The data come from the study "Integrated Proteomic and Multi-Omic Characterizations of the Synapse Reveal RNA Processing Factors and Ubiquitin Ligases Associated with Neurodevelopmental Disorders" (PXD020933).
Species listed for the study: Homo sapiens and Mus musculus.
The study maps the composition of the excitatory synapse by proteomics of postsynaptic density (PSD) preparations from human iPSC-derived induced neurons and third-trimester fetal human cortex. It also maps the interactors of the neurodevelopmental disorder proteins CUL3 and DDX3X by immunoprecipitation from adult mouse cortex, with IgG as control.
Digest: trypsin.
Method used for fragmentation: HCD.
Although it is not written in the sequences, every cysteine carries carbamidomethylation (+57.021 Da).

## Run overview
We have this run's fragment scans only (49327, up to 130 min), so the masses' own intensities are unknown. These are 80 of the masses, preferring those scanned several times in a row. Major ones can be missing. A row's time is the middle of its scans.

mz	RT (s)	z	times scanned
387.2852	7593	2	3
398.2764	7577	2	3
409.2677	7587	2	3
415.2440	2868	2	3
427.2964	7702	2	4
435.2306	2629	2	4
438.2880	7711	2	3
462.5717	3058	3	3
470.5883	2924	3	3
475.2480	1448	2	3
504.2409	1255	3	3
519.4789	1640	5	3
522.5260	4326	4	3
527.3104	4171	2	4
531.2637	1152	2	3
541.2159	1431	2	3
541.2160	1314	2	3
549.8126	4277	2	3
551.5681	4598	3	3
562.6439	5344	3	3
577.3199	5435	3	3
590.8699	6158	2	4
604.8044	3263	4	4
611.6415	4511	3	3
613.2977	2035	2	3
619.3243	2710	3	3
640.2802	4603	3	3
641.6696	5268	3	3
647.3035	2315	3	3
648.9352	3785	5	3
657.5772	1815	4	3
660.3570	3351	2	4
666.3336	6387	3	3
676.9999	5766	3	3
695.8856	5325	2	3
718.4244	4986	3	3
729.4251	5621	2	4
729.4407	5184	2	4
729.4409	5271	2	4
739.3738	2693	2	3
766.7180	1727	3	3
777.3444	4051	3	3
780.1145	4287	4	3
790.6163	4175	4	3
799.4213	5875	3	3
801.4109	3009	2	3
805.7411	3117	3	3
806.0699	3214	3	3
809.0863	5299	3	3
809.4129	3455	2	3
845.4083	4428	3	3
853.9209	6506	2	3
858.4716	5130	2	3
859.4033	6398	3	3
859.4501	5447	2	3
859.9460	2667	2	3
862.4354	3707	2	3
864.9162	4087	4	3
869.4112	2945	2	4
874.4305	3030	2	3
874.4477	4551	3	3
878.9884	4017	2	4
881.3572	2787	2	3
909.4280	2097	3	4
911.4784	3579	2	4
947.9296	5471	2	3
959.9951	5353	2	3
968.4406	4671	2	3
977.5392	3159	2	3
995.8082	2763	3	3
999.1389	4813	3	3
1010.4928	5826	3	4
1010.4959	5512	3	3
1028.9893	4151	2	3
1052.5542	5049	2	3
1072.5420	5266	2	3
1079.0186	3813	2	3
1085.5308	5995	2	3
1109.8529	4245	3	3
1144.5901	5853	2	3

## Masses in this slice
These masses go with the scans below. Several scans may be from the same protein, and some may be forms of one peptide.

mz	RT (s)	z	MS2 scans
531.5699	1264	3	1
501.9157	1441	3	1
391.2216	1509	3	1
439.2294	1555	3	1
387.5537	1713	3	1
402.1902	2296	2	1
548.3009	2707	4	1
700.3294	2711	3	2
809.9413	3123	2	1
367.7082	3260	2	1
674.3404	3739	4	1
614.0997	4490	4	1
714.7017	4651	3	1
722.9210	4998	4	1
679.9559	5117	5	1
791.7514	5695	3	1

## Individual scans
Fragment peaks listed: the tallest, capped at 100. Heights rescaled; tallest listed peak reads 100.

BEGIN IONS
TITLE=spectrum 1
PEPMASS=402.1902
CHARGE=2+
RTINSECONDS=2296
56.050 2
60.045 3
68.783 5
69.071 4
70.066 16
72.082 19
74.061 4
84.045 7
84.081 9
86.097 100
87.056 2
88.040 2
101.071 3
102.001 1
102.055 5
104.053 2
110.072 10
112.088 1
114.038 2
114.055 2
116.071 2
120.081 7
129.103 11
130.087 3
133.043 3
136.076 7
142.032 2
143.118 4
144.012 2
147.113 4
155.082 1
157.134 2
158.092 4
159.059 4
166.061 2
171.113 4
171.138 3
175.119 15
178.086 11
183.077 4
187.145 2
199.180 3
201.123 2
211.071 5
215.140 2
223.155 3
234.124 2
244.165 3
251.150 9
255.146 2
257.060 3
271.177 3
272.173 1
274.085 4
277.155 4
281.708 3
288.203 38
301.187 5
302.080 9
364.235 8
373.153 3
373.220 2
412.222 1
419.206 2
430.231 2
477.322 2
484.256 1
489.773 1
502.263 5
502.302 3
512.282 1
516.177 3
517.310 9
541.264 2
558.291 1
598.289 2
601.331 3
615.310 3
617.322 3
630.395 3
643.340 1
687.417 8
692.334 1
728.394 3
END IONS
Interpretation: [Gln->pyro-Glu]-QAGEM[Oxidation]IR
Probability: 0.95
Assignments: 84.045: a_1, 86.097: L/I immonium, 101.071: Q immonium, 102.055: E immonium, 104.053: M immonium, 112.088: R-NH3 immonium, 155.082: a_2, 158.092: y_1-NH3, 175.119: y_1, 183.077: b_2, 271.177: y_2-NH3, 288.203: y_2, 516.177: b_5, 692.334: y_6
Probable second peptide in the scan: ILHLLGQEGPK (3+), giving 147.113: y_1, 244.165: y_2, 301.187: y_3, 364.235: b_3, 430.231: y_4, 477.322: b_4, 558.291: y_5, 615.310: y_6, 728.394: y_7

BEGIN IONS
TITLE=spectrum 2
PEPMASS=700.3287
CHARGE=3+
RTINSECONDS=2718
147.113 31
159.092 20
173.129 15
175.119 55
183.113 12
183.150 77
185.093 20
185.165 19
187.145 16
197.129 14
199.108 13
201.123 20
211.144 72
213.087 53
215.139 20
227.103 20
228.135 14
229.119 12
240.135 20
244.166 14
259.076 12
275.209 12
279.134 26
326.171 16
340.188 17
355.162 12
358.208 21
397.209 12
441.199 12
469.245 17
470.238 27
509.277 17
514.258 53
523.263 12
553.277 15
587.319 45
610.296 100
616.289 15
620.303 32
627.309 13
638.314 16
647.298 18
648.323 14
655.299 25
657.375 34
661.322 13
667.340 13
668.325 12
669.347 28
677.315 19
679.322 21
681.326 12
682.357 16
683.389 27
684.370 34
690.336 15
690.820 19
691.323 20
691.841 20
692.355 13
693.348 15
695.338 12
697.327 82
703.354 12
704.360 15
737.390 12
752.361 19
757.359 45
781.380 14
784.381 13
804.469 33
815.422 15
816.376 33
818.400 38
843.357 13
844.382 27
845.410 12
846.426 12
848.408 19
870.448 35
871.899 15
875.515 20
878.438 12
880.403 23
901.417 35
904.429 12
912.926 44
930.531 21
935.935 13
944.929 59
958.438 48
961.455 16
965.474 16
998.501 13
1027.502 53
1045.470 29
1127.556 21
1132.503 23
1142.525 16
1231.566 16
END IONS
Interpretation: [Delta:H(2)C(2)]-LAEQAERYDEMVESM[Oxidation]KK
Probability: 0.80
Other possibilities: another sequence or form (0.20)
Assignments: 147.113: y_1, 183.150: a_2, 211.144: b_2, 275.209: y_2, 340.188: b_3, 509.277: y_4, 616.289: b_10++, 620.303: y_5-H2O, 638.314: y_5, 668.325: b_6, 737.390: y_6, 784.381: y_13-CH4SO++, 816.376: y_13++, 848.408: y_14-CH4SO++, 871.899: y_14-NH3++, 880.403: y_14++, 912.926: y_15-CH4SO++, 944.929: y_15++, 1231.566: b_10

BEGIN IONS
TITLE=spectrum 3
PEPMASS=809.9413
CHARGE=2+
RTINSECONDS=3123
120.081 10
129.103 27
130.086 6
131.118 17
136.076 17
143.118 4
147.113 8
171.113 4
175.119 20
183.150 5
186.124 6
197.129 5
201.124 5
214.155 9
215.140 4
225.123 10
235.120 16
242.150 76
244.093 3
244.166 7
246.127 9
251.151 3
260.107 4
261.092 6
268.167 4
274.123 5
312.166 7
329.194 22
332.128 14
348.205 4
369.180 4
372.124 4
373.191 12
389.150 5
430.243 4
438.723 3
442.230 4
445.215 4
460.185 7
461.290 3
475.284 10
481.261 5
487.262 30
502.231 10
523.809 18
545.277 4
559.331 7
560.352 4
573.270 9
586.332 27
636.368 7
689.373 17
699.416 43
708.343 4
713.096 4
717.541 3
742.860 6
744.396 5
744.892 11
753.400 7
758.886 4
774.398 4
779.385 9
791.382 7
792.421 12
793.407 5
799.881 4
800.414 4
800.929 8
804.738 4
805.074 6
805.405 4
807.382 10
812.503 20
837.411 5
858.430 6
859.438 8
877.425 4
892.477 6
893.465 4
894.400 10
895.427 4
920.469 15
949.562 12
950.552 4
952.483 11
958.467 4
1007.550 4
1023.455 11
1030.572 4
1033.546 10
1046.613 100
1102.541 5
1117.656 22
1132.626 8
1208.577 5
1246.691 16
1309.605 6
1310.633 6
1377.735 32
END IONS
Interpretation: LQMEAPHIIVGTPGR
Probability: 0.99
Assignments: 175.119: y_1, 214.155: a_2, 225.123: b_2-NH3, 235.120: int(PH), 242.150: b_2, 251.151: int(HI), 260.107: int(QM), 261.092: int(ME), 312.166: y_3-NH3, 329.194: y_3, 332.128: int(MEA), 348.205: int(PHI), 373.191: b_3, 389.150: int(QME), 430.243: y_4, 460.185: int(QMEA), 461.290: int(PHII), 475.284: y_9++, 487.262: y_5, 502.231: b_4, 523.809: y_10++, 545.277: a_5, 559.331: y_11++, 573.270: b_5, 586.332: y_6, 689.373: y_13++, 699.416: y_7, 744.396: y_14-H2O++, 744.892: y_14-NH3++, 753.400: y_14++, 779.385: a_7, 800.929: p-H2O++, 807.382: b_7, 812.503: y_8, 892.477: a_8, 920.469: b_8, 949.562: y_9, 1033.546: b_9, 1046.613: y_10, 1117.656: y_11, 1132.626: b_10, 1246.691: y_12, 1377.735: y_13

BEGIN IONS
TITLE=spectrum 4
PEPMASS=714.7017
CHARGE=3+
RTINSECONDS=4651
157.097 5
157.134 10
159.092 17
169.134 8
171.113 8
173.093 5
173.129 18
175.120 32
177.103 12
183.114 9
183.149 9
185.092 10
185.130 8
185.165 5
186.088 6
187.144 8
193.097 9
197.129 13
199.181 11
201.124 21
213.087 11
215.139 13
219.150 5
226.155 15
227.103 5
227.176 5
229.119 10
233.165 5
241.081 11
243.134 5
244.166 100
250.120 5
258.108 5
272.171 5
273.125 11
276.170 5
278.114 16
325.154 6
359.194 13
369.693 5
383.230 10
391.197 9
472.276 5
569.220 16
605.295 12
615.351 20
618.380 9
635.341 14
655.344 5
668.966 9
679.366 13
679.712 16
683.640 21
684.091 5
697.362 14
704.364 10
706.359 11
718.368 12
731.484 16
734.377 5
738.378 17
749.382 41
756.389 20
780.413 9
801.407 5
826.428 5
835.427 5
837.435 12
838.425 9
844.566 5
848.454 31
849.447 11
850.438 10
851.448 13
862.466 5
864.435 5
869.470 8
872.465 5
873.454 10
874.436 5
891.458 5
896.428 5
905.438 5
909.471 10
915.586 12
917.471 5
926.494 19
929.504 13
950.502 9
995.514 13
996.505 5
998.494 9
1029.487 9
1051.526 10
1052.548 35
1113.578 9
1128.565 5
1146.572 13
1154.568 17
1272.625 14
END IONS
Interpretation: unassigned

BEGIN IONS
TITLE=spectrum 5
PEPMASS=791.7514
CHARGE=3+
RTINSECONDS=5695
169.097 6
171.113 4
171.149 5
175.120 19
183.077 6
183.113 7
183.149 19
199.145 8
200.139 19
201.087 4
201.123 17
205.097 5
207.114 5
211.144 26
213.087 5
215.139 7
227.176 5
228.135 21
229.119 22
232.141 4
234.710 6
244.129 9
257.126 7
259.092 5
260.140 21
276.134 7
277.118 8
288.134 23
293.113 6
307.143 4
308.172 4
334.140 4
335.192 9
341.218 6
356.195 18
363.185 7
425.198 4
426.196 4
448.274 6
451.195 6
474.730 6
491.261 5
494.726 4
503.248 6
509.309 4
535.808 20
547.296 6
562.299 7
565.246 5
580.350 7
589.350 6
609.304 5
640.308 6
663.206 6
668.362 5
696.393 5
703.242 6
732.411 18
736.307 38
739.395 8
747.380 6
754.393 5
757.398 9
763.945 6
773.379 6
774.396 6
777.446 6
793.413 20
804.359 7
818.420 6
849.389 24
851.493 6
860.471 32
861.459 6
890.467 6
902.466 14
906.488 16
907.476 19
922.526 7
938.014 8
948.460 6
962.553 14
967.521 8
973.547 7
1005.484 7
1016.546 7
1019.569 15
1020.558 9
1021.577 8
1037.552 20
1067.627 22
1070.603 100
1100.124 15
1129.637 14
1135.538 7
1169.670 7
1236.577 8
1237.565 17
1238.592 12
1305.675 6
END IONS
Interpretation: [Delta:H(2)C(2)]-NFYGGNGIVGAQVPLGAGIALACK
Probability: 0.90
Assignments: 228.135: int(VGA), 257.126: int(GAQ), 260.140: a_2, 288.134: b_2, 307.143: y_2, 341.218: int(IVGA), 356.195: int(VGAQ), 451.195: b_3, 491.261: y_4, 509.309: int(PLGAGI), 535.808: y_11++, 562.299: y_5, 565.246: b_5, 732.411: y_7, 736.307: b_7, 849.389: b_8, 860.471: y_9, 948.460: b_9, 973.547: y_10, 1005.484: b_10, 1070.603: y_11, 1169.670: y_12

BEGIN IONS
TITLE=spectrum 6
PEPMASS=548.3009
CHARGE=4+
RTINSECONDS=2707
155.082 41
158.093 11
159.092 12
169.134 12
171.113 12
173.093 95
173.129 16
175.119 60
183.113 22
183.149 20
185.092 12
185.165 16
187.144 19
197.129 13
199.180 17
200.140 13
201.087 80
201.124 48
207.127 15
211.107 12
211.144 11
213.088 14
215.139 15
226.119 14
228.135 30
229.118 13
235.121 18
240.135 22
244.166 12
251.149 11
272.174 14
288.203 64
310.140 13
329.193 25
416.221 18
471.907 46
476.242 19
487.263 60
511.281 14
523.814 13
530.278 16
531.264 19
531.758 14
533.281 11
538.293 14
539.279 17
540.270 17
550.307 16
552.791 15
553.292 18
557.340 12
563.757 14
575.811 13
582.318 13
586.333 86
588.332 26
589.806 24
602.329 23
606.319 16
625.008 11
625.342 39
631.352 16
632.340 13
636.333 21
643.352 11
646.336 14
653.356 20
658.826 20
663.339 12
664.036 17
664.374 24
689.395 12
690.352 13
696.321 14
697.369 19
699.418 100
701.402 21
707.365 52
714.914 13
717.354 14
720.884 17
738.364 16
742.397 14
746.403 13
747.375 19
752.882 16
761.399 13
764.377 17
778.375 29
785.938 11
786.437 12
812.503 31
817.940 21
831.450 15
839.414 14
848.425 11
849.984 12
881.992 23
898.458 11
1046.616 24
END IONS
Against scan 3, this peptide measures about 571.31 Da heavier. Shared peaks include that scan's y_1, y_3, y_5, y_6, y_7, y_8, y_10 and y_10++.
Interpretation: AEVQKLQM[Oxidation]EAPHIIVGTPGR
Probability: 0.99
Assignments: 158.093: y_1-NH3, 173.093: a_2, 175.119: y_1, 201.087: b_2, 329.193: y_3, 487.263: y_5, 523.814: y_10++, 539.279: b_5-NH3, 586.333: y_6, 588.332: y_16+++, 664.036: y_18+++, 664.374: y_18+++ isotope, 697.369: y_13++, 699.418: y_7, 752.882: y_14-NH3++, 761.399: y_14++, 785.938: y_15-CH4SO++, 786.437: y_15-CH4SO++ isotope, 812.503: y_8, 817.940: y_15++, 849.984: y_16-CH4SO++, 881.992: y_16++, 1046.616: y_10

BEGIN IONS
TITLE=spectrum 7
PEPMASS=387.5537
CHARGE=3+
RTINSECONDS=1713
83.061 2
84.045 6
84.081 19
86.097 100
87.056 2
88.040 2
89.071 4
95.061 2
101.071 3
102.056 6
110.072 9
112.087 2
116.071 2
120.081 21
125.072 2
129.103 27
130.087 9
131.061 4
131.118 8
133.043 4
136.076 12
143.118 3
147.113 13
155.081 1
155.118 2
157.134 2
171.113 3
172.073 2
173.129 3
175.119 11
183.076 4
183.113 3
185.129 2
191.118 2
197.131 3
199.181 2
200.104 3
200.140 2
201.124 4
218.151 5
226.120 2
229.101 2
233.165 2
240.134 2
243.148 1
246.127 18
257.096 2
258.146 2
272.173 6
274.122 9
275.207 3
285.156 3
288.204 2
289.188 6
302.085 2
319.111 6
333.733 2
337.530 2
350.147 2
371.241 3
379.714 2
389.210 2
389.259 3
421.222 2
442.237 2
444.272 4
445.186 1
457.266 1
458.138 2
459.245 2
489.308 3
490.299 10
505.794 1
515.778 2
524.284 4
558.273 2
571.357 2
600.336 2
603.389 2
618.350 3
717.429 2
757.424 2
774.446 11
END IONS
Interpretation: LCIGNITNKK
Probability: 0.99
Assignments: 84.081: K-NH3 immonium, 86.097: L/I immonium, 87.056: N immonium, 129.103: y_1-H2O, 130.087: y_1-NH3, 133.043: C(cam) immonium, 143.118: int(IG-CO), 147.113: y_1, 171.113: int(IG), 172.073: int(GN), 246.127: a_2, 274.122: b_2, 275.207: y_2, 285.156: int(IGN), 371.241: y_3-H2O, 444.272: y_8++, 445.186: int(CIGN), 490.299: y_4, 515.778: y_9-NH3++, 524.284: y_9++, 558.273: b_5, 603.389: y_5, 717.429: y_6, 757.424: y_7-NH3, 774.446: y_7

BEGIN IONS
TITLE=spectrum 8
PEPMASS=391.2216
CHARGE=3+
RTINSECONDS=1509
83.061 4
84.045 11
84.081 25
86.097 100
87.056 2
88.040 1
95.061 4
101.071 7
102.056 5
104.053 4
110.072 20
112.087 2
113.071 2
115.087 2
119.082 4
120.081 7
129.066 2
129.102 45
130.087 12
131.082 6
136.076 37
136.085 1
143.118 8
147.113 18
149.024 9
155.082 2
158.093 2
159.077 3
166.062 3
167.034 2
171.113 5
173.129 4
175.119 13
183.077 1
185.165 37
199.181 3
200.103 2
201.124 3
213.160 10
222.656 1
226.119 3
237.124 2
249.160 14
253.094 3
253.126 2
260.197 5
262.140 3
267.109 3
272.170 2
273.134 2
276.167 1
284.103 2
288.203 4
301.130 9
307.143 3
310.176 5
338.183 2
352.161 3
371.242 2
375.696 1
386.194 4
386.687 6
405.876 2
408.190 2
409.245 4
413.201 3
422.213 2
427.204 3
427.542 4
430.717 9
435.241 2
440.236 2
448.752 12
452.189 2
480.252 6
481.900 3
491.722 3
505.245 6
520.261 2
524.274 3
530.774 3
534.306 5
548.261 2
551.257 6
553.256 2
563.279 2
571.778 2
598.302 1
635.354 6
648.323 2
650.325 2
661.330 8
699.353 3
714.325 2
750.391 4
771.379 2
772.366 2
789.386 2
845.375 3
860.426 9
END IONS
Interpretation: VLVAQHDVYK
Probability: 0.99
Assignments: 84.045: Q-NH3 immonium, 84.081: K-NH3 immonium, 86.097: L/I immonium, 88.040: D immonium, 101.071: Q immonium, 110.072: H immonium, 129.102: y_1-H2O, 130.087: y_1-NH3, 136.076: Y immonium, 143.118: int(VA-CO), 147.113: y_1, 171.113: int(VA), 185.165: a_2, 200.103: int(AQ), 213.160: b_2, 253.094: int(HD), 310.176: y_2, 352.161: int(HDV), 386.194: y_6-H2O++, 386.687: y_6-NH3++, 409.245: y_3, 430.717: y_7++, 452.189: int(AQHD), 480.252: y_8++, 524.274: y_4, 661.330: y_5, 771.379: y_6-H2O, 772.366: y_6-NH3, 789.386: y_6, 860.426: y_7

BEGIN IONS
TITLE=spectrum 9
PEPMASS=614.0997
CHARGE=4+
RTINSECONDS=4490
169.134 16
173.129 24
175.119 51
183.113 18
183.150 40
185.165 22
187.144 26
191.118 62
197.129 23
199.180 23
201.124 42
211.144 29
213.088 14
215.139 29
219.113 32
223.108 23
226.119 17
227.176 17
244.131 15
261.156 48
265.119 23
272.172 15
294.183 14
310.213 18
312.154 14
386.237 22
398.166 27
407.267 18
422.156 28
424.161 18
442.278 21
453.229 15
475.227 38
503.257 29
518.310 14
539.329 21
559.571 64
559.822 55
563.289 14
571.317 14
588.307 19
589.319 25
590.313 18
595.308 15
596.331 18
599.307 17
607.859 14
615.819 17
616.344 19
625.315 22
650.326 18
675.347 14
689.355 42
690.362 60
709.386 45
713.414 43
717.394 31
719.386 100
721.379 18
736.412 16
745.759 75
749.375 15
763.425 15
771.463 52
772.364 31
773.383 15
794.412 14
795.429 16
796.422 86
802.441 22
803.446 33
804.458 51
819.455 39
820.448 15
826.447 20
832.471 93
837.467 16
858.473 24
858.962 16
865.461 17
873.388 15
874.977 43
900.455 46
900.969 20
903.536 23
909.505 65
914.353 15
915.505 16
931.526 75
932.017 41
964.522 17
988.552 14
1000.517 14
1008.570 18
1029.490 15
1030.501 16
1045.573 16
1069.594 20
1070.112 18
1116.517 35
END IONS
Interpretation: no peptide assigned

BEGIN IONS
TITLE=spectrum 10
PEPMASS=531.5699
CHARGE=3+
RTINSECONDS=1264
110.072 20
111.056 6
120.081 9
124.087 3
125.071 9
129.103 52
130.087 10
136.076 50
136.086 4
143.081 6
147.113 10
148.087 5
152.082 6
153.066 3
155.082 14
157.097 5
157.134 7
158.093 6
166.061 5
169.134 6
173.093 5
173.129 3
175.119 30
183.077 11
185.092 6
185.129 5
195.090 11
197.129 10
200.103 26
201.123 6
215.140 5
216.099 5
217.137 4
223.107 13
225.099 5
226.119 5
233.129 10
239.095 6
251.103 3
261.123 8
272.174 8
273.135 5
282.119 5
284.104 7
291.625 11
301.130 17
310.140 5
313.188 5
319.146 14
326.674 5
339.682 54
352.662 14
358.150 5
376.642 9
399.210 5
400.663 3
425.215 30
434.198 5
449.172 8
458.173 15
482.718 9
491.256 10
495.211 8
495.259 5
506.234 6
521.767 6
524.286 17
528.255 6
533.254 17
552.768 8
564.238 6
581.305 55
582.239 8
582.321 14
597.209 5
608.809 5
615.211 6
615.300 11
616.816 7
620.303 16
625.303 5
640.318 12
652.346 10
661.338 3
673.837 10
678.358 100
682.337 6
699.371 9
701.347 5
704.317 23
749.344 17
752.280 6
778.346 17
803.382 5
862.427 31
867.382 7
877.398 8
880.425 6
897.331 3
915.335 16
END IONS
Interpretation: YHGHSMSDPGVSYR
Probability: 0.99
Assignments: 110.072: H immonium, 129.103: int(GV-CO), 136.076: Y immonium, 155.082: int(PG), 157.097: int(GV), 158.093: y_1-NH3, 175.119: y_1, 195.090: int(HG), 223.107: int(SY-CO), 225.099: int(HS), 251.103: int(SY), 273.135: a_2, 282.119: int(GHS), 291.625: b_5++, 301.130: b_2, 339.682: y_6++, 358.150: b_3, 400.663: b_7++, 425.215: y_3, 449.172: b_8-H2O++, 458.173: b_8++, 495.211: b_4, 506.234: y_9++, 524.286: y_4, 564.238: b_5-H2O, 581.305: y_5, 582.239: b_5, 661.338: y_6-NH3, 678.358: y_6, 880.425: y_8, 897.331: b_8-H2O, 915.335: b_8
Probable second peptide in the scan: KVVENEIYSESHR (3+), giving 399.210: y_3, 528.255: y_4, 699.371: b_6, 778.346: y_6

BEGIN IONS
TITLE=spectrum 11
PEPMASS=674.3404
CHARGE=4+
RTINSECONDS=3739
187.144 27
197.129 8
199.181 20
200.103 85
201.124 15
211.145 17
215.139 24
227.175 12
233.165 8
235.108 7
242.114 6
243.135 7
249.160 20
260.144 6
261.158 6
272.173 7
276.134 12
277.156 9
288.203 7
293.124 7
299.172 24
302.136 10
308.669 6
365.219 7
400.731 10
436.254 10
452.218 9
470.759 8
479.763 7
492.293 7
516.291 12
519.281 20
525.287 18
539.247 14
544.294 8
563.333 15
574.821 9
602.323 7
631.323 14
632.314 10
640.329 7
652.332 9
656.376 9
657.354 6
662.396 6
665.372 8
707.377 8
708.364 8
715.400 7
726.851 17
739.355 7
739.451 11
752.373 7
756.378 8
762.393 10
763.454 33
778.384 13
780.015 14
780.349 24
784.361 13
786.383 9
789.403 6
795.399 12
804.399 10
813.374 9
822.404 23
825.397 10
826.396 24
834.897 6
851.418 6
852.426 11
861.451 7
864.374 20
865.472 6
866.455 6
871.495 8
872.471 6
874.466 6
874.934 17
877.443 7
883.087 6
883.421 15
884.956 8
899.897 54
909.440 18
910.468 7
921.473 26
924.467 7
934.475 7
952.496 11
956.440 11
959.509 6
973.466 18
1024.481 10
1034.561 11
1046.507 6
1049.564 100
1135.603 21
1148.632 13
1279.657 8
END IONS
Interpretation: RHPQPLAASFSSPGSSLFSSLSSAM[Oxidation]K with an M+1 precursor
Probability: 0.99
Assignments: 260.144: b_4++, 308.669: b_5++, 400.731: b_7++, 436.254: b_8++, 452.218: y_4, 470.759: b_9-H2O++, 479.763: b_9++, 519.281: b_4, 539.247: y_5, 544.294: b_10-H2O++, 631.323: b_12-H2O++, 640.329: b_12++, 652.332: y_6, 708.364: b_14-H2O++, 739.355: y_7, 752.373: b_15-NH3++, 795.399: b_16-H2O++, 804.399: b_16++, 826.396: y_8, 852.426: b_17-NH3++, 871.495: b_8, 934.475: b_18++, 956.440: y_9-NH3, 973.466: y_9, 1279.657: b_12

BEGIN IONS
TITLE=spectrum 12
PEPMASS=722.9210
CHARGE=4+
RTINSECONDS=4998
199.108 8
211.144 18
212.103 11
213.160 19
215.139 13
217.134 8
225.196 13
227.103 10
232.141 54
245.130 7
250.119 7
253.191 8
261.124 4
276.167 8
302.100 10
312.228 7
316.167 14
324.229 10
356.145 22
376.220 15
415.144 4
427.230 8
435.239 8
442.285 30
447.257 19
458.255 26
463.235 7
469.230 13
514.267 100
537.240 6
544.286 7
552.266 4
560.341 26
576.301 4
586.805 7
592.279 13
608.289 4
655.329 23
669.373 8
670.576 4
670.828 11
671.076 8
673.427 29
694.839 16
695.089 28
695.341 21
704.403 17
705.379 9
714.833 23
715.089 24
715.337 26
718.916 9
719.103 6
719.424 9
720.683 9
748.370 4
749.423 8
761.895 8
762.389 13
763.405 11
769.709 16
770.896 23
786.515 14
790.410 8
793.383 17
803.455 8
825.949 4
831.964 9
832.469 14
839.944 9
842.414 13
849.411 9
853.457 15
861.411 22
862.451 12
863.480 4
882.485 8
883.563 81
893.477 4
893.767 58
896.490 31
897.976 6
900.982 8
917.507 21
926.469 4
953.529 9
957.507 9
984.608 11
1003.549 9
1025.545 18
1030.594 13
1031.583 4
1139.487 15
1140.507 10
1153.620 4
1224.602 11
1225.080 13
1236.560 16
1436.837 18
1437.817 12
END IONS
Interpretation: VLVAQHDVYKGLLPEELTPLILATQK
Probability: 0.99
Assignments: 213.160: b_2, 312.228: b_3, 324.229: int(LLP), 356.145: int(PEE), 376.220: y_3, 442.285: y_8++, 447.257: y_4, 469.230: int(LPEE), 560.341: y_5, 669.373: b_18+++, 673.427: y_6, 718.916: b_13++, 719.424: b_13++ isotope, 763.405: b_7, 786.515: y_7, 831.964: b_15++, 832.469: b_15++ isotope, 883.563: y_8, 896.490: b_16++, 984.608: y_9, 1003.549: b_18++, 1025.545: b_9, 1436.837: b_13

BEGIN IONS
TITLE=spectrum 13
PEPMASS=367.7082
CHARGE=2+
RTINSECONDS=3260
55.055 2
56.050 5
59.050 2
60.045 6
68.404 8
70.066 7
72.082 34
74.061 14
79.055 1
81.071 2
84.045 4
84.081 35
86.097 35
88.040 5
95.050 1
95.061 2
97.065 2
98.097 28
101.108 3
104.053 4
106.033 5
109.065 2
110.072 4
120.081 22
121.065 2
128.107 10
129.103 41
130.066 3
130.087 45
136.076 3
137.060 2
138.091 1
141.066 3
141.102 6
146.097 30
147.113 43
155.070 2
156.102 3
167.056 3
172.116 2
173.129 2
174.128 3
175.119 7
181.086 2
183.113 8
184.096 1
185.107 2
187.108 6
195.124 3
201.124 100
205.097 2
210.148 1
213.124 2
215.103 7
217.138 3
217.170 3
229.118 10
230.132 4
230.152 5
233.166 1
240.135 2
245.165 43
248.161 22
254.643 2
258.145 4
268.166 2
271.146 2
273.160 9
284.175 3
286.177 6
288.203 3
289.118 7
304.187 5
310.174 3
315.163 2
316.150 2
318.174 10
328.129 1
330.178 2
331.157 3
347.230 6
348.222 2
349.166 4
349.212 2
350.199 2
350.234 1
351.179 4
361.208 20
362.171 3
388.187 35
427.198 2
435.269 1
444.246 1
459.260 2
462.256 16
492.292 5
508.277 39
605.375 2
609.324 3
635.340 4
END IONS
Interpretation: SGKDVTK
Probability: 0.95
Assignments: 60.045: a_1, 72.082: V immonium, 74.061: T immonium, 84.081: K-NH3 immonium, 88.040: D immonium, 101.108: K immonium, 129.103: y_1-H2O, 130.087: y_1-NH3, 147.113: y_1, 230.152: y_2-H2O, 245.165: a_3, 248.161: y_2, 273.160: b_3, 316.150: int(DVT), 347.230: y_3, 388.187: b_4, 444.246: y_4-H2O, 462.256: y_4

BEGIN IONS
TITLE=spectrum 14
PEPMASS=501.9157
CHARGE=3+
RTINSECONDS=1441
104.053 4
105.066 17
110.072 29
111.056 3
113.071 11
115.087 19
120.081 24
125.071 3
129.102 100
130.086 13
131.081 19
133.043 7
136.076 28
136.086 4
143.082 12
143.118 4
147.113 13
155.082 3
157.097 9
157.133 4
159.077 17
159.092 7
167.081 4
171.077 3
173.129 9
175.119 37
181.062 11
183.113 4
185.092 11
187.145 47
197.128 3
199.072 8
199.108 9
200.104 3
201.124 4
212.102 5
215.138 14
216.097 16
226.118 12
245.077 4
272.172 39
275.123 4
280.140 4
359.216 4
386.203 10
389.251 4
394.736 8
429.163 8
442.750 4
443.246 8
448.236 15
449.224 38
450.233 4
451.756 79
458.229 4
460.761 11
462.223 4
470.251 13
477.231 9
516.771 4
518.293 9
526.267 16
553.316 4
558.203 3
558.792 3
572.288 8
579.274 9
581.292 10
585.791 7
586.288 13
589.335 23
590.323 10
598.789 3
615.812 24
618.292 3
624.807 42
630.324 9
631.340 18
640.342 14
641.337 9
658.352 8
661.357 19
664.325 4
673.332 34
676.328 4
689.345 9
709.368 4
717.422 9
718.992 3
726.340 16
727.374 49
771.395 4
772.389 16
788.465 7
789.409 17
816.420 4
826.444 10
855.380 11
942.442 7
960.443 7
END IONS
Interpretation: GTPSEDEAKAETIR
Probability: 0.99
Assignments: 131.081: a_2, 159.077: b_2, 175.119: y_1, 359.216: y_6++, 389.251: y_3, 394.736: y_7++, 449.224: y_12+++, 516.771: y_9++, 518.293: y_4, 572.288: y_10-H2O++, 581.292: y_10++, 589.335: y_5, 624.807: y_11++, 664.325: y_12-H2O++, 673.332: y_12++, 717.422: y_6, 788.465: y_7

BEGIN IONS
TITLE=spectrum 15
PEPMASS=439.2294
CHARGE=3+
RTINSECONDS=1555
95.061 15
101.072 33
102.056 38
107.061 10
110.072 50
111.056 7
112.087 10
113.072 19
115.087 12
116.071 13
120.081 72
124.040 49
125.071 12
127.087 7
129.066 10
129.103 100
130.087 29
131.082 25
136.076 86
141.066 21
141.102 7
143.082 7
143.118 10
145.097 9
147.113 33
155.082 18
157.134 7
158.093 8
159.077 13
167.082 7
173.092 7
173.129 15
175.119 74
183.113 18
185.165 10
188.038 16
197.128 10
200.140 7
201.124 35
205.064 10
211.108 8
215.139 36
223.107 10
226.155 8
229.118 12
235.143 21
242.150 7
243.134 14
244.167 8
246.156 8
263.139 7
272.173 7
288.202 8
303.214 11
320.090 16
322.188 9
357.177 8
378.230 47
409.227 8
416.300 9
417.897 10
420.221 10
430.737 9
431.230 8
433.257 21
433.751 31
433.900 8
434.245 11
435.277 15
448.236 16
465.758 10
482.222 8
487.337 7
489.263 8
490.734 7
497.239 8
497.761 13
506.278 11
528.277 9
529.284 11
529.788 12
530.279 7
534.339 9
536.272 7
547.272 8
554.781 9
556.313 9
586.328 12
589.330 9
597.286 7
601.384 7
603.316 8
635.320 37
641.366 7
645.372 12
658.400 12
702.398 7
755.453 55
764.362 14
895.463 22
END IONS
Interpretation: GM[Oxidation]DLQPGNALKR
Probability: 0.90
Assignments: 101.072: Q immonium, 112.087: R-NH3 immonium, 141.066: b_2-CH4SO, 158.093: y_1-NH3, 175.119: y_1, 200.140: y_3-NH3++, 205.064: b_2, 244.167: y_4++, 303.214: y_2, 320.090: b_3, 378.230: y_7++, 416.300: y_3, 417.897: p-CH4SO+++, 433.751: y_8-NH3++, 487.337: y_4, 497.239: b_5-CH4SO, 556.313: y_10++, 601.384: y_5, 641.366: y_6-NH3, 658.400: y_6, 755.453: y_7

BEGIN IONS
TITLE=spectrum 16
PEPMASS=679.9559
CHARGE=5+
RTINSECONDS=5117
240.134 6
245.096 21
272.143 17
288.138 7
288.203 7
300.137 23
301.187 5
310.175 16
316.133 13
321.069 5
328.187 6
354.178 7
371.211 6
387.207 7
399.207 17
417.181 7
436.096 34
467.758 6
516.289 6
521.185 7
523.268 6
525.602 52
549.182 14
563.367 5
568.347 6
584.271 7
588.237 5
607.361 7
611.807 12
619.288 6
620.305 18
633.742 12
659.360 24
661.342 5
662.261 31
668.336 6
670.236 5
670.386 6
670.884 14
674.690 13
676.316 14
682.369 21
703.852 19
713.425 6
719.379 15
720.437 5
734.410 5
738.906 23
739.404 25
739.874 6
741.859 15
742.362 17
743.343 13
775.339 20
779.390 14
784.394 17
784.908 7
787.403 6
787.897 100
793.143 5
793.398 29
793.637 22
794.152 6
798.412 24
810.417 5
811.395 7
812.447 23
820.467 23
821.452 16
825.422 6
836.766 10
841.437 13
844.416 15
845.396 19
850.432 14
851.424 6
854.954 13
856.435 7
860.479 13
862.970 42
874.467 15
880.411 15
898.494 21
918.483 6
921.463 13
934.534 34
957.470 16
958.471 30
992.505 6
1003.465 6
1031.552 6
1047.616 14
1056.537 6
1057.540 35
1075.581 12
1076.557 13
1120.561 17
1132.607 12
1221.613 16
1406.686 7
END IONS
Interpretation: LICCDILDVLDKHLIPAANTGESKVFYYK
Probability: 0.99
Assignments: 240.134: int(PAA), 310.175: y_2, 328.187: int(LDV), 354.178: int(PAAN), 387.207: b_3, 436.096: int(CCD), 467.758: y_7++, 523.268: y_8-H2O++, 525.602: y_14+++, 549.182: int(ICCD), 620.305: y_4, 662.261: b_5, 668.336: y_11++, 703.852: y_12++, 719.379: y_5, 775.339: b_6, 779.390: y_14-NH3++, 787.897: y_14++, 798.412: b_13++, 836.766: y_22+++, 850.432: b_23+++, 854.954: b_14++, 874.467: y_23+++, 1003.465: b_8, 1120.561: y_9, 1221.613: y_10, 1406.686: y_12

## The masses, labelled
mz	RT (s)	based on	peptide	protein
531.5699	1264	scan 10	YHGHSMSDPGVSYR	PDHA1 (or a close relative)
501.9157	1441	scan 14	GTPSEDEAKAETIR	SYN3
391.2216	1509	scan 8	VLVAQHDVYK	ETFA
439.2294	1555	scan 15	GM[Oxidation]DLQPGNALKR	LRRC47
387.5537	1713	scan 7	LCIGNITNKK	NECAP1
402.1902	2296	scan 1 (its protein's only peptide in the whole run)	[Gln->pyro-Glu]-QAGEM[Oxidation]IR	Impa1 (rests on one peptide)
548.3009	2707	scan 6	AEVQKLQM[Oxidation]EAPHIIVGTPGR	EIF4A1
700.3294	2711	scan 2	[Delta:H(2)C(2)]-LAEQAERYDEMVESM[Oxidation]KK (uncertain)	YWHAE, if the peptide is right
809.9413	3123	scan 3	LQMEAPHIIVGTPGR	EIF4A1
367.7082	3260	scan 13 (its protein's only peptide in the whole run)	SGKDVTK	SETSIP (rests on one peptide)
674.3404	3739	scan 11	RHPQPLAASFSSPGSSLFSSLSSAM[Oxidation]K with an M+1 precursor	SYN3
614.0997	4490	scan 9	unknown	-
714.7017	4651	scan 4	unknown	-
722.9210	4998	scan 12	VLVAQHDVYKGLLPEELTPLILATQK	ETFA
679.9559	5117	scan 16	LICCDILDVLDKHLIPAANTGESKVFYYK	YWHAE
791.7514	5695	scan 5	[Delta:H(2)C(2)]-NFYGGNGIVGAQVPLGAGIALACK	PDHA1

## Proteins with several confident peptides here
- Scans 3 and 6: 2 peptides of Eukaryotic initiation factor 4A-I (EIF4A1, P60842). These scans cover residues 142-161 of its 406 residues.
- Scans 5 and 10: 2 peptides of Pyruvate dehydrogenase E1 component subunit alpha, somatic form, mitochondrial (PDHA1, P08559). These scans cover residues 159-182 and 289-302 of its 390 residues. 1 of the peptides could also come from a close relative.
- Scans 8 and 12: 2 peptides of Electron transfer flavoprotein subunit alpha, mitochondrial (ETFA, P13804). These scans cover residues 76-101 of its 333 residues.
- Scans 11 and 14: 2 peptides of Synapsin-3 (SYN3, O14994). These scans cover residues 43-68 and 555-568 of its 580 residues.